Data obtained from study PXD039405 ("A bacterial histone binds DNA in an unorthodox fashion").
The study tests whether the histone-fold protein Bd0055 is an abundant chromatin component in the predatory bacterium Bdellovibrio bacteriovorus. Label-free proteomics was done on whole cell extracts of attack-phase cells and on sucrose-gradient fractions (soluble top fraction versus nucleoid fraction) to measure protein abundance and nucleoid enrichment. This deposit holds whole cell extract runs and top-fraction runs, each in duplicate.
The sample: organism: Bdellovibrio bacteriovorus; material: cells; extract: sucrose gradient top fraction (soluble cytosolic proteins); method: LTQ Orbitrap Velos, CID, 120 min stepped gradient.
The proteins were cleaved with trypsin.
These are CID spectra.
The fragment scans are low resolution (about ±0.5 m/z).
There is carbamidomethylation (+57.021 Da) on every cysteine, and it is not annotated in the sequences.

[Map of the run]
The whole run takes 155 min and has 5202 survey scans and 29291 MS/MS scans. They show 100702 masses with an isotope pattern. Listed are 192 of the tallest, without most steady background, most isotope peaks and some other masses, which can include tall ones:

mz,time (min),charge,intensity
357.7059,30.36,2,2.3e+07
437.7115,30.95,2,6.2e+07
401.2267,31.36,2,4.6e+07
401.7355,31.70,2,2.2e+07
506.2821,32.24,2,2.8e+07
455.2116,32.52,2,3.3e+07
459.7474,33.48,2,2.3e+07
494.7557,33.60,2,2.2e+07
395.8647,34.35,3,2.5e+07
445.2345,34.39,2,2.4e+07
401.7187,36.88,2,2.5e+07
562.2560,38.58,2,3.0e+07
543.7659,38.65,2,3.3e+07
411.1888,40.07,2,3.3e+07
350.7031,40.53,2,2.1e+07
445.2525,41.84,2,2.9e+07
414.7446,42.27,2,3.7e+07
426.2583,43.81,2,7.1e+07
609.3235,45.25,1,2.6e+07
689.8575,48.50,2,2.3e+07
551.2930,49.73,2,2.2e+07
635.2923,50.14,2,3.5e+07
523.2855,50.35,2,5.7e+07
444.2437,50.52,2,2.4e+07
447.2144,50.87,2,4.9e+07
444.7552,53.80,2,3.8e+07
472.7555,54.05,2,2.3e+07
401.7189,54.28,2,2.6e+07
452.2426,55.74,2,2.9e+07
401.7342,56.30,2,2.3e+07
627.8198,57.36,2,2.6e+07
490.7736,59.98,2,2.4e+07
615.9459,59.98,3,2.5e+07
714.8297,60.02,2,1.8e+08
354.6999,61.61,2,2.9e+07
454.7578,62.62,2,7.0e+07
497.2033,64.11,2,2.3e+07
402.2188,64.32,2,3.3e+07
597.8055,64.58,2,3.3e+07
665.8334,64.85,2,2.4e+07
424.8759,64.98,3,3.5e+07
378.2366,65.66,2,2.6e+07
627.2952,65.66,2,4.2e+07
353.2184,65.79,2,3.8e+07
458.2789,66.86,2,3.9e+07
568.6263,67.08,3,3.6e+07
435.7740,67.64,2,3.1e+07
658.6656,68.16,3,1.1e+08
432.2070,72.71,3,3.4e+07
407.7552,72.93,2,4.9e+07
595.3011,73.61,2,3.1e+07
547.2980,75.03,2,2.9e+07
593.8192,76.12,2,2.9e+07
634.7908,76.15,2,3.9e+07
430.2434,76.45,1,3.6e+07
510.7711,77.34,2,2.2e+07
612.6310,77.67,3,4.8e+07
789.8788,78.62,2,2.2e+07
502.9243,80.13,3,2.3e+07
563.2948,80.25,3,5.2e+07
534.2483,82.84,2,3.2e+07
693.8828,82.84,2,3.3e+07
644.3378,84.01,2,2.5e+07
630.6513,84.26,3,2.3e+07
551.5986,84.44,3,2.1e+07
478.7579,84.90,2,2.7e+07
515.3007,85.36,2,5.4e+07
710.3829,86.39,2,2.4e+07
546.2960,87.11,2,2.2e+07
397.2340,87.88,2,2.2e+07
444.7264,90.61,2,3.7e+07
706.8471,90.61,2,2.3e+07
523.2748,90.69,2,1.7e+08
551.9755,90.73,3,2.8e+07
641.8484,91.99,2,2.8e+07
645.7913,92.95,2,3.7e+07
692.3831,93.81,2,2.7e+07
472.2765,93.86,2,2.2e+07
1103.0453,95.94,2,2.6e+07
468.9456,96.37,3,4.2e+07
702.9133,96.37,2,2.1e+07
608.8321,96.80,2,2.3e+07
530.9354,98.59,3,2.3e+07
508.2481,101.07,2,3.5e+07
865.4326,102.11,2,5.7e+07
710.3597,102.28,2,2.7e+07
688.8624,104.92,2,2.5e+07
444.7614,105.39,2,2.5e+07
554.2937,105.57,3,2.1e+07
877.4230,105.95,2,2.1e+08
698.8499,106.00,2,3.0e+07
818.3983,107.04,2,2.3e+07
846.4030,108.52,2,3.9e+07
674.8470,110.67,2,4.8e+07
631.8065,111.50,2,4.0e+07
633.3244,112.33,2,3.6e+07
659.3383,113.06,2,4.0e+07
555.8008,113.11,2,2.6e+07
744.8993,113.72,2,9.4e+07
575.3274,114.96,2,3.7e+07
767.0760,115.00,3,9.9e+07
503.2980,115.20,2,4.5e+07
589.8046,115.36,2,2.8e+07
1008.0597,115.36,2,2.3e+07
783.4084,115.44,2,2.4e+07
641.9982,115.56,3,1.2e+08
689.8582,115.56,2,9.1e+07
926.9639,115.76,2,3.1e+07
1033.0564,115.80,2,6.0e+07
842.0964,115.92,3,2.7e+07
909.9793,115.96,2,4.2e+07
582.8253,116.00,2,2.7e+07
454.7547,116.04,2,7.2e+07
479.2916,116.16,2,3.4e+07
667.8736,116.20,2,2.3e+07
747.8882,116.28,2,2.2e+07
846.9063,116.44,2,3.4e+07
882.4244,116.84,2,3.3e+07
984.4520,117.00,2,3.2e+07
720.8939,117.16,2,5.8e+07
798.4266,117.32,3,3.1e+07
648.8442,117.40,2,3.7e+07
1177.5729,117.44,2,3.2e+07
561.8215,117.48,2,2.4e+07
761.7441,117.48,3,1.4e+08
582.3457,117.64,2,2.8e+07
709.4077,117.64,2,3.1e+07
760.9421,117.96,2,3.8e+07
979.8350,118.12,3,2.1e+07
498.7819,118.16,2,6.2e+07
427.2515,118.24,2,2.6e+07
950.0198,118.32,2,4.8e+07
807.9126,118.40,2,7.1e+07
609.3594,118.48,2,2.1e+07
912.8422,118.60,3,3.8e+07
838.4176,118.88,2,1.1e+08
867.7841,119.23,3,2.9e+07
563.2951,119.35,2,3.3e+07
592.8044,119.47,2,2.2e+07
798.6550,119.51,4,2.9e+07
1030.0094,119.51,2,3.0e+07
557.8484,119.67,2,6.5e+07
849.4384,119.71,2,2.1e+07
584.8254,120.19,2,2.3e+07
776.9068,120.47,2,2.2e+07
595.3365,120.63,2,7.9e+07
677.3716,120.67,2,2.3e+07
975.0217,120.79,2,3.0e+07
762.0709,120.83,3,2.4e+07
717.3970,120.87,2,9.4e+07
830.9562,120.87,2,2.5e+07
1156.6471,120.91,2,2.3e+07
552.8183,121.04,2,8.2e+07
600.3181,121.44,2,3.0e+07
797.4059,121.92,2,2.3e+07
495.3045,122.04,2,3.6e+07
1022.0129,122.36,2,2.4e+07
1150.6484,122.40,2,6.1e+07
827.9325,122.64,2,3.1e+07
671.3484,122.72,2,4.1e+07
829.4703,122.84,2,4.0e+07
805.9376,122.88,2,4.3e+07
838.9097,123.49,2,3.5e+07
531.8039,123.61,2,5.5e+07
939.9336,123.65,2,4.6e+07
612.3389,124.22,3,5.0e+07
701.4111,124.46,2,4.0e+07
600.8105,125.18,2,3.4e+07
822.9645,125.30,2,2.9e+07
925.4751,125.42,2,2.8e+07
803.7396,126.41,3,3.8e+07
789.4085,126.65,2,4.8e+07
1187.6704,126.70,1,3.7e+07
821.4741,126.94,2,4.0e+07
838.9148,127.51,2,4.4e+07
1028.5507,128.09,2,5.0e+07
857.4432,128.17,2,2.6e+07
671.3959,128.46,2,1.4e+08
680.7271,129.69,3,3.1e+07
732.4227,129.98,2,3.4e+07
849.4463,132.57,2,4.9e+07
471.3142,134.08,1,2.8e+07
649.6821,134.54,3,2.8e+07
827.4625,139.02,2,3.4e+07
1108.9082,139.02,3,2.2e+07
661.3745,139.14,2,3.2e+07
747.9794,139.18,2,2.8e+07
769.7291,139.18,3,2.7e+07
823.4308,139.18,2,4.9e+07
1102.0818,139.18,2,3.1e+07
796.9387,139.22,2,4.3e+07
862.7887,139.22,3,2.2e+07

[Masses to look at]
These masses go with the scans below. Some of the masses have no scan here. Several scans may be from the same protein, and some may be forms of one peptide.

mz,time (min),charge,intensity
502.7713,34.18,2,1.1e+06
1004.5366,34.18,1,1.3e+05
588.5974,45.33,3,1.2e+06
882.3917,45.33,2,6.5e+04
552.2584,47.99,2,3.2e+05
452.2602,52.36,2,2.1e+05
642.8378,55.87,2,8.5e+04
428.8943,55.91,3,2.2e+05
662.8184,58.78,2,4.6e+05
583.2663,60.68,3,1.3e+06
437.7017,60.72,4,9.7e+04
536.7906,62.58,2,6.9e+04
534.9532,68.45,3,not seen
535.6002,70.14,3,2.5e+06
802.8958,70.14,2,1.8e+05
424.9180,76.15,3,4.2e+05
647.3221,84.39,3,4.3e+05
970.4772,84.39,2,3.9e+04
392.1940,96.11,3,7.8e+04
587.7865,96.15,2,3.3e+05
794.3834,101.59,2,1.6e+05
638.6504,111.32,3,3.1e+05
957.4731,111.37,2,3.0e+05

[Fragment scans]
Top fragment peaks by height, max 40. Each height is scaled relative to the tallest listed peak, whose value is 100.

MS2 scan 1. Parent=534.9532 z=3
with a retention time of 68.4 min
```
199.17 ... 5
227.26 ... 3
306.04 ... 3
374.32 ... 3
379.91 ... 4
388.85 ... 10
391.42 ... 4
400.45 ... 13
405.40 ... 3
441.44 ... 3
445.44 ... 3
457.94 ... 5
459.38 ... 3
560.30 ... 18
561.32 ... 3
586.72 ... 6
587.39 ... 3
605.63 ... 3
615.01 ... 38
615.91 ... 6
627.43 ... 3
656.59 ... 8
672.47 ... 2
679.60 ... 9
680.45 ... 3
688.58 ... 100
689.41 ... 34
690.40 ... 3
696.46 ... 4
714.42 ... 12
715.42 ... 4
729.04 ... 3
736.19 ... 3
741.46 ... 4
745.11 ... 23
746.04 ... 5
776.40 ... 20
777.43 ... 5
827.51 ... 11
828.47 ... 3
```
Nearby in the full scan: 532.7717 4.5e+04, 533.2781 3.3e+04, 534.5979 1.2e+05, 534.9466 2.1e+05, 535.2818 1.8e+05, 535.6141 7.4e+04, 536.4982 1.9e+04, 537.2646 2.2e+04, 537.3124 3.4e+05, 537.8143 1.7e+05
Proposed peptide: ILREDSLSEEGNLK 90%
Protein: Putative amino acid ABC transporter (Bd1349, Q6MNB1)
Assigned peaks: 688.58 [y12++]; 615.01 [b11++]; 745.11 [y13++]; 776.40 [y7+]; 560.30 [y5+]; 714.42 [b6+]; 827.51 [b7+]; 388.85 [y7++]; 777.43 [y7+ iso1]; 199.17 [a2+]; 457.94 [b8++]; 715.42 [b6+ iso1]; 696.46 [b6-H2O+]; 729.04 [b13++]; 828.47 [b7+ iso1]; 627.43 [b5+]; 227.26 [b2+]; 561.32 [y5+ iso1]; 374.32 [y3+]; 445.44 [y8++]

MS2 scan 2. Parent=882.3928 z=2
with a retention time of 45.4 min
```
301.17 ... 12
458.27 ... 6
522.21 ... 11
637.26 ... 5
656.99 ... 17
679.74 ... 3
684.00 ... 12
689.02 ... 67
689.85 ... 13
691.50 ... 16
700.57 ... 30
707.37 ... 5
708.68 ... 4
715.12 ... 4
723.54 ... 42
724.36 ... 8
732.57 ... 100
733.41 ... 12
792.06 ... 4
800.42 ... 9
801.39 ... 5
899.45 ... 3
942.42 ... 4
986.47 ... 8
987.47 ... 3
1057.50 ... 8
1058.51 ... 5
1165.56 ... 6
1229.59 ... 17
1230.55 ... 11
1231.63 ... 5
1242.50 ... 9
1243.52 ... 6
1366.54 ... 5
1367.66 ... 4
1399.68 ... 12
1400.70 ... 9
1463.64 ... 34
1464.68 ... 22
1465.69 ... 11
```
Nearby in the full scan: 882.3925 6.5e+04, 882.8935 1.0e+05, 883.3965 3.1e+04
Proposed peptide: YHPHGDASVYDTM(+15.99)VR 99%
Protein: DNA gyrase subunit A (gyrA, Q6MRR7)
Assigned peaks: 732.57 [y13++]; 723.54 [y13-H2O++]; 1463.64 [y13+]; 1464.68 [y13+ iso1]; 1229.59 [y11+]; 301.17 [b2+]; 684.00 [y12++]; 522.21 [y4+]; 1230.55 [y11+ iso1]; 1242.50 [b11+]; 800.42 [y6+]; 986.47 [y8+]; 1057.50 [y9+]; 1243.52 [b11+ iso1]; 1058.51 [y9+ iso1]; 707.37 [b6+]; 1366.54 [y12+]; 801.39 [y6+ iso1]; 637.26 [y5+]; 792.06 [y14-H2O++]; 1367.66 [y12+ iso1]; 987.47 [y8+ iso1]; 899.45 [y7+]

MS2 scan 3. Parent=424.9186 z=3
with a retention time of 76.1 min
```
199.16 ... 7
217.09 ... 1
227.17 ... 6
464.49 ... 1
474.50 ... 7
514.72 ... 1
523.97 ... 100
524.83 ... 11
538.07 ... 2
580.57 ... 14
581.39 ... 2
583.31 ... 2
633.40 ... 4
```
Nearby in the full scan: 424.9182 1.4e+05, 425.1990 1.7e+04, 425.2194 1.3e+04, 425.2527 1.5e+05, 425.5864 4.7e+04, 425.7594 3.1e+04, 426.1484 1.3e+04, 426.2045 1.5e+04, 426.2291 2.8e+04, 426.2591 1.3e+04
Proposed peptide: IIVSELEDVKK 90%
Protein: DNA gyrase subunit A (gyrA, Q6MRR7)
Assigned peaks: 523.97 [y9++]; 580.57 [y10++]; 199.16 [a2+]; 474.50 [y8++]; 227.17 [b2+]

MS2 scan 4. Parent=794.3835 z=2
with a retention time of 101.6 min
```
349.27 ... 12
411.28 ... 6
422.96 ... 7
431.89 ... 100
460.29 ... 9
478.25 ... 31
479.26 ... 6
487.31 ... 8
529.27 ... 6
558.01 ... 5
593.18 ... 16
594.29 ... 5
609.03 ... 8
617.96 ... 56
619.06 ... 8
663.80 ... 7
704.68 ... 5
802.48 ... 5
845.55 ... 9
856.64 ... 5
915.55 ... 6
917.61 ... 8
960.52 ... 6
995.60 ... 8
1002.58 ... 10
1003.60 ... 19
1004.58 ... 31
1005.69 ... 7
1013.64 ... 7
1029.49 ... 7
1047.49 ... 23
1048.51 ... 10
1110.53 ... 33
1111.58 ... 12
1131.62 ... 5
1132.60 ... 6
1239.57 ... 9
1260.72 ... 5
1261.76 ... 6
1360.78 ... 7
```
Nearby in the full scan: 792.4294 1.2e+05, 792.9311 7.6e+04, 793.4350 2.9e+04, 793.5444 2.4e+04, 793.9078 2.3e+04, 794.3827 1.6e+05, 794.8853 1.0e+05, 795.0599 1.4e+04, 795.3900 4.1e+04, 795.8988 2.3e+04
Proposed peptide: (-17.03)-QIEGISDIRDESSR 99%
Protein: DNA gyrase subunit A (gyrA, Q6MRR7)
Assigned peaks: 431.89 [y7++]; 617.96 [y11++]; 1110.53 [b10+]; 478.25 [y4+]; 1047.49 [y9-NH3+]; 593.18 [y5+]; 349.27 [y3+]; 1111.58 [b10+ iso1]; 1048.51 [y9-NH3+ iso1]; 460.29 [y4-H2O+]; 1239.57 [b11+]; 609.03 [y11-H2O++]; 995.60 [b9+]; 663.80 [b12++]; 960.52 [y8-NH3+]; 479.26 [y4+ iso1]; 411.28 [b4+]

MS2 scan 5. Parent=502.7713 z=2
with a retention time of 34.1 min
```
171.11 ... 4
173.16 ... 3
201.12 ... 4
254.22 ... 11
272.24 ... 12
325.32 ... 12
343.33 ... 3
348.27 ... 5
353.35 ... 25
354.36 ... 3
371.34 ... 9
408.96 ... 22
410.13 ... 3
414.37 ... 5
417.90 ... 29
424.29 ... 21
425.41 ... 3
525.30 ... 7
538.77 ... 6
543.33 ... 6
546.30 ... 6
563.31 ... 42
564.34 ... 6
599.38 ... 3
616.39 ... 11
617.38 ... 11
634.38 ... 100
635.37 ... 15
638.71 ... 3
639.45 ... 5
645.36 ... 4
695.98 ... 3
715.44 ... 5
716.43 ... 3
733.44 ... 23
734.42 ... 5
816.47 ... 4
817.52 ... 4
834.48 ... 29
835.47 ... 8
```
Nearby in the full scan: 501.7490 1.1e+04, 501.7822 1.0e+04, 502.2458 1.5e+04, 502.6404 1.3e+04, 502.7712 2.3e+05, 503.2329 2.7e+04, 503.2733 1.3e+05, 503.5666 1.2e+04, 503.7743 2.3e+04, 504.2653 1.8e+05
Proposed peptide: GITVATNSNK 99%
Protein: Lipoprotein (Bd0735, Q6MPV5)
Assigned peaks: 634.38 [y6+]; 563.31 [y5+]; 834.48 [y8+]; 417.90 [y8++]; 353.35 [b4-H2O+]; 733.44 [y7+]; 408.96 [y8-H2O++]; 424.29 [b5-H2O+]; 635.37 [y6+ iso1]; 272.24 [b3+]; 616.39 [y6-H2O+]; 254.22 [b3-H2O+]; 371.34 [b4+]; 835.47 [y8+ iso1]; 525.30 [b6-H2O+]; 564.34 [y5+ iso1]; 546.30 [y5-NH3+]; 543.33 [b6+]; 734.42 [y7+ iso1]; 348.27 [y3+]; 414.37 [a5+]; 639.45 [b7-H2O+]; 715.44 [y7-H2O+]; 817.52 [y8-NH3+]; 171.11 [b2+]; 816.47 [y8-H2O+]; 354.36 [b4-H2O+ iso1]; 343.33 [a4+]; 425.41 [b5-H2O+ iso1]

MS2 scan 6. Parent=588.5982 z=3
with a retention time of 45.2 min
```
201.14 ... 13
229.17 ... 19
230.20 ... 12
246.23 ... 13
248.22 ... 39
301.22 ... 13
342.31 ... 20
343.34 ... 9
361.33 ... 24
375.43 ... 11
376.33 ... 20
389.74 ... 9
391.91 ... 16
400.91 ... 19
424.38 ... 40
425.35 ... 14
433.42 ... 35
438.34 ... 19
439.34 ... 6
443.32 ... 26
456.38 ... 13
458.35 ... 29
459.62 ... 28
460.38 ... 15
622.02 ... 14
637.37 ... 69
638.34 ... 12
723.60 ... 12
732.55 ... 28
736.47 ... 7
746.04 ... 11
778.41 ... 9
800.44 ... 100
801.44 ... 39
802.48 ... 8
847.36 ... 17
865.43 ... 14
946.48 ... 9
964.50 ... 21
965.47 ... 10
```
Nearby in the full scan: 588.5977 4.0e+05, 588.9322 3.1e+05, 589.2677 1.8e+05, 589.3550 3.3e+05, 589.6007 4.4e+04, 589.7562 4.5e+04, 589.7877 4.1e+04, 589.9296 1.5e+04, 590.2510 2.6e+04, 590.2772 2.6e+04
The same neutral mass as scan 2, in a different charge state and at about the same time. Recurring here: scan 2's b2+, y5+, y6+ and y13++.
Proposed peptide: YHPHGDASVYDTM(+15.99)VR 99%
Protein: DNA gyrase subunit A (gyrA, Q6MRR7)
Assigned peaks: 800.44 [y6+]; 637.37 [y5+]; 424.38 [b8-H2O++]; 801.44 [y6+ iso1]; 433.42 [b8++]; 732.55 [y13++]; 964.50 [b9+]; 400.91 [y6++]; 847.36 [b8-H2O+]; 622.02 [b11++]; 865.43 [b8+]; 301.22 [b2+]; 456.38 [y12+++]; 638.34 [y5+ iso1]; 746.04 [b13++]; 965.47 [b9+ iso1]; 778.41 [b7+]; 946.48 [b9-H2O+]; 389.74 [b7++]

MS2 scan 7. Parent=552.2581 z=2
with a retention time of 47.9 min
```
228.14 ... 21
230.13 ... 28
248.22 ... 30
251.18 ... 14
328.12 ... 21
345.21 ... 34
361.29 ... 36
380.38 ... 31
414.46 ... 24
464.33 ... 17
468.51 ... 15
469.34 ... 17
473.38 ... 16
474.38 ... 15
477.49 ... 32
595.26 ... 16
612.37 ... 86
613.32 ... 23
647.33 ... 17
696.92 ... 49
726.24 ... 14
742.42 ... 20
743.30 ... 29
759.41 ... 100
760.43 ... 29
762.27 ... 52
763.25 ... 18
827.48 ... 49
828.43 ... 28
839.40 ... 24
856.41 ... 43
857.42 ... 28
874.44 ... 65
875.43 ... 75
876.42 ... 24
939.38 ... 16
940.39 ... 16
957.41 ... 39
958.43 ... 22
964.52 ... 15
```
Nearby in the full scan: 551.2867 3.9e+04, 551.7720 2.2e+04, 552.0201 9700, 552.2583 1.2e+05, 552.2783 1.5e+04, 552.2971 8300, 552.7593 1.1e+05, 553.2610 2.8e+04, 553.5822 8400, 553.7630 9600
Proposed peptide: DNDFNHLTK 90%
Protein: Hydantoin utilization protein (hyuA, Q6MP10)
Assigned peaks: 759.41 [y6+]; 612.37 [y5+]; 874.44 [y7+]; 856.41 [b7+]; 957.41 [b8+]; 361.29 [y3+]; 345.21 [b3+]; 380.38 [y6++]; 248.22 [y2+]; 743.30 [b6+]; 760.43 [y6+ iso1]; 230.13 [b2+]; 839.40 [b7-NH3+]; 613.32 [y5+ iso1]; 958.43 [b8+ iso1]; 328.12 [b3-NH3+]; 742.42 [y6-NH3+]; 939.38 [b8-H2O+]; 726.24 [b6-NH3+]

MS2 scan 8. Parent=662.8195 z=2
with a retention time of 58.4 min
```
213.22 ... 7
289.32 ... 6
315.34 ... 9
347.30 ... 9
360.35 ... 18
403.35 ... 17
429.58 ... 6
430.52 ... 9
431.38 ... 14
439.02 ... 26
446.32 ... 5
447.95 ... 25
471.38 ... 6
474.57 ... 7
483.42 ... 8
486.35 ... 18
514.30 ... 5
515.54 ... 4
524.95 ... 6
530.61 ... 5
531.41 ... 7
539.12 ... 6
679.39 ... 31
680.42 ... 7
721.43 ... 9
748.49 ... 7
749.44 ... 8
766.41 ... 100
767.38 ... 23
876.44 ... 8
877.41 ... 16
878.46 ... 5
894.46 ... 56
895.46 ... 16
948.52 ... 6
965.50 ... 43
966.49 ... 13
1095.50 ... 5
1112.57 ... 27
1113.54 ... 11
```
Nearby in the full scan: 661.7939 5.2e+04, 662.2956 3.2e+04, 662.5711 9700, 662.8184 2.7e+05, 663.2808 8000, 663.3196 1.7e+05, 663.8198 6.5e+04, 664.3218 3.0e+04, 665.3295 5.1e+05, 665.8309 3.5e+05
Proposed peptide: VLFAQSEM(+15.99)NNR 99%
Protein: DNA gyrase subunit A (gyrA, Q6MRR7)
Assigned peaks: 766.41 [y6+]; 894.46 [y7+]; 965.50 [y8+]; 679.39 [y5+]; 1112.57 [y9+]; 447.95 [y7++]; 767.38 [y6+ iso1]; 360.35 [b3+]; 403.35 [y3+ or a4+]; 895.46 [y7+ iso1]; 877.41 [y7-NH3+]; 431.38 [b4+]; 966.49 [y8+ iso1]; 1113.54 [y9+ iso1]; 483.42 [y8++]; 749.44 [y6-NH3+]; 876.44 [y7-H2O+]; 748.49 [y6-H2O+]; 213.22 [b2+]; 680.42 [y5+ iso1]; 531.41 [a5+]; 289.32 [y2+]; 948.52 [y8-NH3+]; 1095.50 [y9-NH3+]; 878.46 [y7-NH3+ iso1]

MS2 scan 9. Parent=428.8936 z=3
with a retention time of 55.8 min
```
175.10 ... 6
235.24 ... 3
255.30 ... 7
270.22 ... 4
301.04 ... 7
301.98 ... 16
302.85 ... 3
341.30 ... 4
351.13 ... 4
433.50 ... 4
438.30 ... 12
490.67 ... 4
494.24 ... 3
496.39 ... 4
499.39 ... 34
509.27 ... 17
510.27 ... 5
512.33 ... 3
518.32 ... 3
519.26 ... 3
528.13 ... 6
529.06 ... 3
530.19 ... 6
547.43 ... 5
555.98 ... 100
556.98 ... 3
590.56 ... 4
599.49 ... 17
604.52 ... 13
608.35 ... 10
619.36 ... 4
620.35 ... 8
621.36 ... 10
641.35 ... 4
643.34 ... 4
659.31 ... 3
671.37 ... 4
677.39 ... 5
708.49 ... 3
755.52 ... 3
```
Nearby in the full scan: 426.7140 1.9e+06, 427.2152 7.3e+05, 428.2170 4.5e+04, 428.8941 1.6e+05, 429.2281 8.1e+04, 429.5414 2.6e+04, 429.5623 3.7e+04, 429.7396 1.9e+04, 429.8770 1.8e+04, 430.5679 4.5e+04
Proposed peptide: SSLNQFVAPHGK 99%
Protein: Hydantoin utilization protein (hyuA, Q6MP10)
Assigned peaks: 555.98 [y10++]; 499.39 [y9++]; 509.27 [y5+]; 599.49 [y11++]; 438.30 [y4+]; 608.35 [y6+]; 175.10 [b2+]; 530.19 [b5+]; 510.27 [y5+ iso1]; 677.39 [b6+]; 341.30 [y3+]; 270.22 [b3-H2O+]; 512.33 [b5-H2O+]; 755.52 [y7+]; 659.31 [b6-H2O+]

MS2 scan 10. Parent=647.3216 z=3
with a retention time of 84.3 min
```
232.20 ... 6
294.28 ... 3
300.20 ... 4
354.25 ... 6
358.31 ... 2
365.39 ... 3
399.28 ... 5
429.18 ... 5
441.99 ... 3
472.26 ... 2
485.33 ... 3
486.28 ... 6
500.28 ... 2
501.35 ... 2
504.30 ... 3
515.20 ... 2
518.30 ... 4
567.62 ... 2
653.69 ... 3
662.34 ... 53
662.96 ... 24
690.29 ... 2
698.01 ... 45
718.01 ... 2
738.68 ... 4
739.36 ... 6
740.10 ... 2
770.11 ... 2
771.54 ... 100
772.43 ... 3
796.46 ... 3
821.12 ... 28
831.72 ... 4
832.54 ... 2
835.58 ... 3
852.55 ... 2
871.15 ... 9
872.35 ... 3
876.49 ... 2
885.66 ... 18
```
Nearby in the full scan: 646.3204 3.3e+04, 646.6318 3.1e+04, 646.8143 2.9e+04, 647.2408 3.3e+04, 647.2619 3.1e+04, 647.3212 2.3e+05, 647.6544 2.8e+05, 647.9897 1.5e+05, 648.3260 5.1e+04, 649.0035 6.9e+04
Proposed peptide: GIEVFAPASTDNPHEVTR 99%
Protein: Hydantoin utilization protein (hyuA, Q6MP10)
Assigned peaks: 771.54 [y14++]; 662.34 [y12++]; 698.01 [y13++]; 821.12 [y15++]; 885.66 [y16++]; 486.28 [y4-H2O+]; 399.28 [b4+]; 300.20 [b3+]; 518.30 [a5+]; 504.30 [y4+]; 876.49 [y16-H2O++]; 852.55 [y7+]

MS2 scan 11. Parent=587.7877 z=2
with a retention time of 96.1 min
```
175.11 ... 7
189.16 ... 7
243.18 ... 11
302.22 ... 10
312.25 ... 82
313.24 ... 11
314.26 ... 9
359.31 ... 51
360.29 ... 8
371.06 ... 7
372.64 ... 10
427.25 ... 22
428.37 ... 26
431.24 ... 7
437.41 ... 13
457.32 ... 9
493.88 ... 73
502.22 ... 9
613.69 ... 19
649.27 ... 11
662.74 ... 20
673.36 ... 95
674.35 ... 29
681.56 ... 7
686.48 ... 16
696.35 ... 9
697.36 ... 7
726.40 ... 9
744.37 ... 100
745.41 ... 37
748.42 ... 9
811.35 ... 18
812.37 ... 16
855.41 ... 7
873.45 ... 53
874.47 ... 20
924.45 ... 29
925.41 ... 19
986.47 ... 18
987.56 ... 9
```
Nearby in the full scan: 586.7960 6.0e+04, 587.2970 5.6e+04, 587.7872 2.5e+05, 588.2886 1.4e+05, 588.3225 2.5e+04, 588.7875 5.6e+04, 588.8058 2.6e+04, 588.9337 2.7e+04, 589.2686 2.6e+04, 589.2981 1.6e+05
Proposed peptide: GMLEAFVDHR 99%
Protein: DNA gyrase subunit A (gyrA, Q6MRR7)
Assigned peaks: 744.37 [y6+]; 673.36 [y5+]; 312.25 [y2+]; 493.88 [y8++]; 873.45 [y7+]; 745.41 [y6+ iso1]; 674.35 [y5+ iso1]; 428.37 [y7-H2O++]; 427.25 [y3+]; 874.47 [y7+ iso1]; 986.47 [y8+]; 437.41 [y7++]; 649.27 [b6+]; 372.64 [y6++]; 302.22 [b3+]; 726.40 [y6-H2O+]; 748.42 [b7+]; 502.22 [b5+]; 987.56 [y8+ iso1]; 855.41 [y7-H2O+]; 175.11 [y1+]; 431.24 [b4+]; 189.16 [b2+]

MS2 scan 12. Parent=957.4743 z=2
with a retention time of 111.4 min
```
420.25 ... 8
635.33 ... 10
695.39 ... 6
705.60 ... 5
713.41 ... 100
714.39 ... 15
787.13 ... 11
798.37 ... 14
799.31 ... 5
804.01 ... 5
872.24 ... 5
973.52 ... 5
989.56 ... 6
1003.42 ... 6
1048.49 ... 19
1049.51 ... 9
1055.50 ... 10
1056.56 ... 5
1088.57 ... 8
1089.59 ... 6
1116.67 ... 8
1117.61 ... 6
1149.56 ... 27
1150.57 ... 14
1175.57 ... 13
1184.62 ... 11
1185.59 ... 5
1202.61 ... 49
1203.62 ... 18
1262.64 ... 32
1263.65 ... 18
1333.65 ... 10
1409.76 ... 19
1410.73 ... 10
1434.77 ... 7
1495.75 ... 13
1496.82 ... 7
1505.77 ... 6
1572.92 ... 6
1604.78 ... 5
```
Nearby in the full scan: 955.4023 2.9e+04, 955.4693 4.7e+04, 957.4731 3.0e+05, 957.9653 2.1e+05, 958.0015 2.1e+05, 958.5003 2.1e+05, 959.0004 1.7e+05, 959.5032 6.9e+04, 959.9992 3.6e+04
Proposed peptide: NGGLYFLTHINSESAYK 99%
Protein: Lipoprotein (Bd0735, Q6MPV5)
Assigned peaks: 1202.61 [a11+]; 1262.64 [y11+]; 1149.56 [y10+]; 1048.49 [y9+]; 1409.76 [y12+]; 1263.65 [y11+ iso1]; 1150.57 [y10+ iso1]; 798.37 [y7+]; 787.13 [y13++]; 635.33 [b6-NH3+]; 1410.73 [y12+ iso1]; 1049.51 [y9+ iso1]; 1088.57 [a10+]; 1116.67 [b10+]; 1003.42 [b9+]; 1505.77 [a14+]; 1572.92 [y13+]; 1117.61 [b10+ iso1]; 799.31 [y7+ iso1]; 705.60 [y12++]; 1604.78 [b15+]; 872.24 [y15++]

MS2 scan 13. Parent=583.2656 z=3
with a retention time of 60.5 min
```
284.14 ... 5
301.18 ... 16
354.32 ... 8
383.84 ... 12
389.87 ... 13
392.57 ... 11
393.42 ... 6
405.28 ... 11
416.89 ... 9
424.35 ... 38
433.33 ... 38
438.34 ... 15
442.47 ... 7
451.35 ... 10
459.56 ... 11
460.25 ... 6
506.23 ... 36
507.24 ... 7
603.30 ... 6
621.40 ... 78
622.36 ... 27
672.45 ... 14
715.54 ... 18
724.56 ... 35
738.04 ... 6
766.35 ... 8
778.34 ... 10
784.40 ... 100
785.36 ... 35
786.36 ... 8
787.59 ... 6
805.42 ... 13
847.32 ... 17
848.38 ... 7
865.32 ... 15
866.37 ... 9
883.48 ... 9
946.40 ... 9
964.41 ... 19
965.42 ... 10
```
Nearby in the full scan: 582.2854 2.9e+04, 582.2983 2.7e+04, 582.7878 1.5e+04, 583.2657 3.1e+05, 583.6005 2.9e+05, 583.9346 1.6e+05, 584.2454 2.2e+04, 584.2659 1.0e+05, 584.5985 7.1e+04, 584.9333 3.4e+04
Compared with scan 2, this peptide measures about 16.00 Da lighter. Shared peaks include scan 2's b2+. Moved by the same mass, divided by the ion's charge: scan 2's y4+ to 506.23, y5+ to 621.40, y6+ to 784.40, y7+ to 883.48, y13++ to 724.56.
Proposed peptide: YHPHGDASVYDTMVR 99%
Protein: DNA gyrase subunit A (gyrA, Q6MRR7)
Assigned peaks: 784.40 [y6+]; 621.40 [y5+]; 424.35 [b8-H2O++]; 433.33 [b8++]; 506.23 [y4+]; 724.56 [y13++]; 785.36 [y6+ iso1]; 622.36 [y5+ iso1]; 964.41 [b9+]; 715.54 [y13-H2O++]; 301.18 [b2+]; 865.32 [b8+]; 672.45 [b12++]; 389.87 [b7++]; 405.28 [y3+]; 965.42 [b9+ iso1]; 778.34 [b7+]; 946.40 [b9-H2O+]; 866.37 [b8+ iso1]; 883.48 [y7+]; 766.35 [y6-H2O+]; 354.32 [b6++]; 442.47 [y7++]; 738.04 [b13++]; 603.30 [y5-H2O+]; 284.14 [b2-NH3+]

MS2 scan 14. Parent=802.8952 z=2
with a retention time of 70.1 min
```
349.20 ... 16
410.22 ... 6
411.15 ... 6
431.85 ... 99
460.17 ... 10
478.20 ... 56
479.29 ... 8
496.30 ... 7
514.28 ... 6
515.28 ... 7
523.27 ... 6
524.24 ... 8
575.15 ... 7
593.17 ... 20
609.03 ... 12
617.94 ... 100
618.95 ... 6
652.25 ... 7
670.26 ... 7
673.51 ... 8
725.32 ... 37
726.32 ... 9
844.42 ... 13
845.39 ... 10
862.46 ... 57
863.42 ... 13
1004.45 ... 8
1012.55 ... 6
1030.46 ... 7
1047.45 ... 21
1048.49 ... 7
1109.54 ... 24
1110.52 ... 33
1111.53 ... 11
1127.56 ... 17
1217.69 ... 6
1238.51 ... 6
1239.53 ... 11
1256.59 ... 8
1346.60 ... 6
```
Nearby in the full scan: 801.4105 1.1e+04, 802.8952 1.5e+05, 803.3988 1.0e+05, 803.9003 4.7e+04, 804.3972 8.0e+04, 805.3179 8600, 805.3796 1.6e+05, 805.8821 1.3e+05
Against scan 4, this peptide measures about 17.02 Da heavier. Shared peaks include scan 4's y3+, y4+, y5+, y7++ and y11++. Shifted by that mass: that scan's b9+ to 1012.55, b10+ to 1127.56, b11+ to 1256.59.
Proposed peptide: QIEGISDIRDESSR 90%
Protein: DNA gyrase subunit A (gyrA, Q6MRR7)
Assigned peaks: 617.94 [y11++]; 431.85 [y7++]; 862.46 [y7+]; 478.20 [y4+]; 725.32 [b7-H2O+]; 1110.52 [b10-NH3+]; 1109.54 [b10-H2O+]; 1047.45 [y9-NH3+]; 593.17 [y5+]; 1127.56 [b10+]; 349.20 [y3+]; 863.42 [y7+ iso1]; 844.42 [y7-H2O+]; 609.03 [y11-H2O++]; 1239.53 [b11-NH3+]; 1111.53 [b10-NH3+ iso1]; 460.17 [y4-H2O+]; 1256.59 [b11+]; 673.51 [y12-H2O++]; 479.29 [y4+ iso1]; 524.24 [b5-NH3+]; 575.15 [y5-H2O+]; 1048.49 [y9-NH3+ iso1]; 1012.55 [b9+]; 411.15 [b4-NH3+]; 1217.69 [y11-NH3+]; 410.22 [b4-H2O+]; 1238.51 [b11-H2O+]; 523.27 [b5-H2O+]; 1346.60 [y12-NH3+]

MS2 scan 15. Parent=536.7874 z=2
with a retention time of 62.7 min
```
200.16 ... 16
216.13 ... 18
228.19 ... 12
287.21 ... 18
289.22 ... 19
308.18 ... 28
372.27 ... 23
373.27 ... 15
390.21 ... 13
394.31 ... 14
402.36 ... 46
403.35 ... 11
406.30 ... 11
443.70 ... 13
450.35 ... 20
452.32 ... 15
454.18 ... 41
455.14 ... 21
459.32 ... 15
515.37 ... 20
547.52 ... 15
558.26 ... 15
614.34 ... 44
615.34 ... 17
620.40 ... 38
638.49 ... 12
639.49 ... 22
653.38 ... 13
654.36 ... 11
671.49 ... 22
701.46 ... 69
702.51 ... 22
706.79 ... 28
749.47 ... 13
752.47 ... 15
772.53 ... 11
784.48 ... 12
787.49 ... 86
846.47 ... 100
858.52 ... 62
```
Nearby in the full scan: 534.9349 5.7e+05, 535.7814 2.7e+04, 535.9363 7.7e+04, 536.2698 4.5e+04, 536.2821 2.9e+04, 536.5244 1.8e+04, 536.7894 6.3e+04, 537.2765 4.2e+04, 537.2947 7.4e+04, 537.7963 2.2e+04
Proposed peptide: GENASVILNR 90%
Protein: DNA gyrase subunit A (gyrA, Q6MRR7)
Assigned peaks: 701.46 [y6+]; 402.36 [y3+]; 614.34 [y5+]; 372.27 [b4+]; 702.51 [y6+ iso1]; 671.49 [b7+]; 515.37 [y4+]; 289.22 [y2+]; 615.34 [y5+ iso1]; 459.32 [b5+]; 558.26 [b6+]; 653.38 [b7-H2O+]; 784.48 [b8+]; 403.35 [y3+ iso1]; 772.53 [y7+]

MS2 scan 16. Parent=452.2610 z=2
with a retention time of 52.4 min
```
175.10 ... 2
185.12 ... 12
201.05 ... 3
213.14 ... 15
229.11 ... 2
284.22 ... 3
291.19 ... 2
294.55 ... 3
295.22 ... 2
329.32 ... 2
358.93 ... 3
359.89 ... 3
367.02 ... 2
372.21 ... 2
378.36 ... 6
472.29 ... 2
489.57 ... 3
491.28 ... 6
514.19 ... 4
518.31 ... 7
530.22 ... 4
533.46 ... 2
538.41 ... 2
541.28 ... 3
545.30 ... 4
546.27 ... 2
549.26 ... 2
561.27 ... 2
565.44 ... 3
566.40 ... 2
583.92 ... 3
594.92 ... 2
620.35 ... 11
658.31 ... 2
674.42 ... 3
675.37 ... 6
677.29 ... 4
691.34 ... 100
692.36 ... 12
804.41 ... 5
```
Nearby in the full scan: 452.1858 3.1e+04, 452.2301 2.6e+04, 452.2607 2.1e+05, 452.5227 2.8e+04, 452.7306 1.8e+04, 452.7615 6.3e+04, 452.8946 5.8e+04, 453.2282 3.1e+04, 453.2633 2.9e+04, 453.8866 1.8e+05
Proposed peptide: VLAESLSGK 99%
Protein: Oxidoreductase (ordL, Q6MM11)
Assigned peaks: 691.34 [y7+]; 213.14 [b2+]; 185.12 [a2+]; 692.36 [y7+ iso1]; 620.35 [y6+]; 491.28 [y5+]; 804.41 [y8+]; 674.42 [y7-NH3+]; 284.22 [b3+]; 291.19 [y3+]

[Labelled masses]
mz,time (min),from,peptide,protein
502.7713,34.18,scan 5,GITVATNSNK,Lipoprotein (Q6MPV5)
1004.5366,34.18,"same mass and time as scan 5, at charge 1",GITVATNSNK,Lipoprotein (Q6MPV5)
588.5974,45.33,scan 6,YHPHGDASVYDTM(+15.99)VR,gyrA
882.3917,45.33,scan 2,YHPHGDASVYDTM(+15.99)VR,gyrA
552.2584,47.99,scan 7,DNDFNHLTK,hyuA
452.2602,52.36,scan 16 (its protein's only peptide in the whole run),VLAESLSGK,ordL (rests on one peptide)
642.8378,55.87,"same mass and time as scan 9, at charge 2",SSLNQFVAPHGK,hyuA
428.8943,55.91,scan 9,SSLNQFVAPHGK,hyuA
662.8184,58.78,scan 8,VLFAQSEM(+15.99)NNR,gyrA
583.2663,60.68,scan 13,YHPHGDASVYDTMVR,gyrA
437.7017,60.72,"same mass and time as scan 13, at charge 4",YHPHGDASVYDTMVR,gyrA
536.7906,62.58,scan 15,GENASVILNR,gyrA
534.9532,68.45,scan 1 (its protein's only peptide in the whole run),ILREDSLSEEGNLK,Putative amino acid ABC transporter (Q6MNB1) (rests on one peptide)
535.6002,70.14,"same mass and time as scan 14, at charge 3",QIEGISDIRDESSR,gyrA
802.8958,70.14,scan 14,QIEGISDIRDESSR,gyrA
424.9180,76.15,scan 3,IIVSELEDVKK,gyrA
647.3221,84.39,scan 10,GIEVFAPASTDNPHEVTR,hyuA
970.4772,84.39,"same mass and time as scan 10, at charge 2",GIEVFAPASTDNPHEVTR,hyuA
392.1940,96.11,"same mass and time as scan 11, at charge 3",GMLEAFVDHR,gyrA
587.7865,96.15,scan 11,GMLEAFVDHR,gyrA
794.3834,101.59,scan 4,(-17.03)-QIEGISDIRDESSR,gyrA
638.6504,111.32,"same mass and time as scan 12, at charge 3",NGGLYFLTHINSESAYK,Lipoprotein (Q6MPV5)
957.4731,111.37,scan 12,NGGLYFLTHINSESAYK,Lipoprotein (Q6MPV5)

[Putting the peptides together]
- Scans 2, 3, 4, 6, 8, 11, 13, 14 and 15: 6 peptides of DNA gyrase subunit A (gyrA, Q6MRR7). These scans cover residues 50-60, 79-93, 285-298, 310-319, 350-359 and 468-478 of its 827 residues.
- Scans 5 and 12: 2 peptides of Lipoprotein (Bd0735, Q6MPV5). These scans cover residues 197-213 and 244-253 of its 301 residues.
- Scans 7, 9 and 10: 3 peptides of Hydantoin utilization protein (hyuA, Q6MP10). These scans cover residues 41-52, 164-181 and 374-382 of its 450 residues.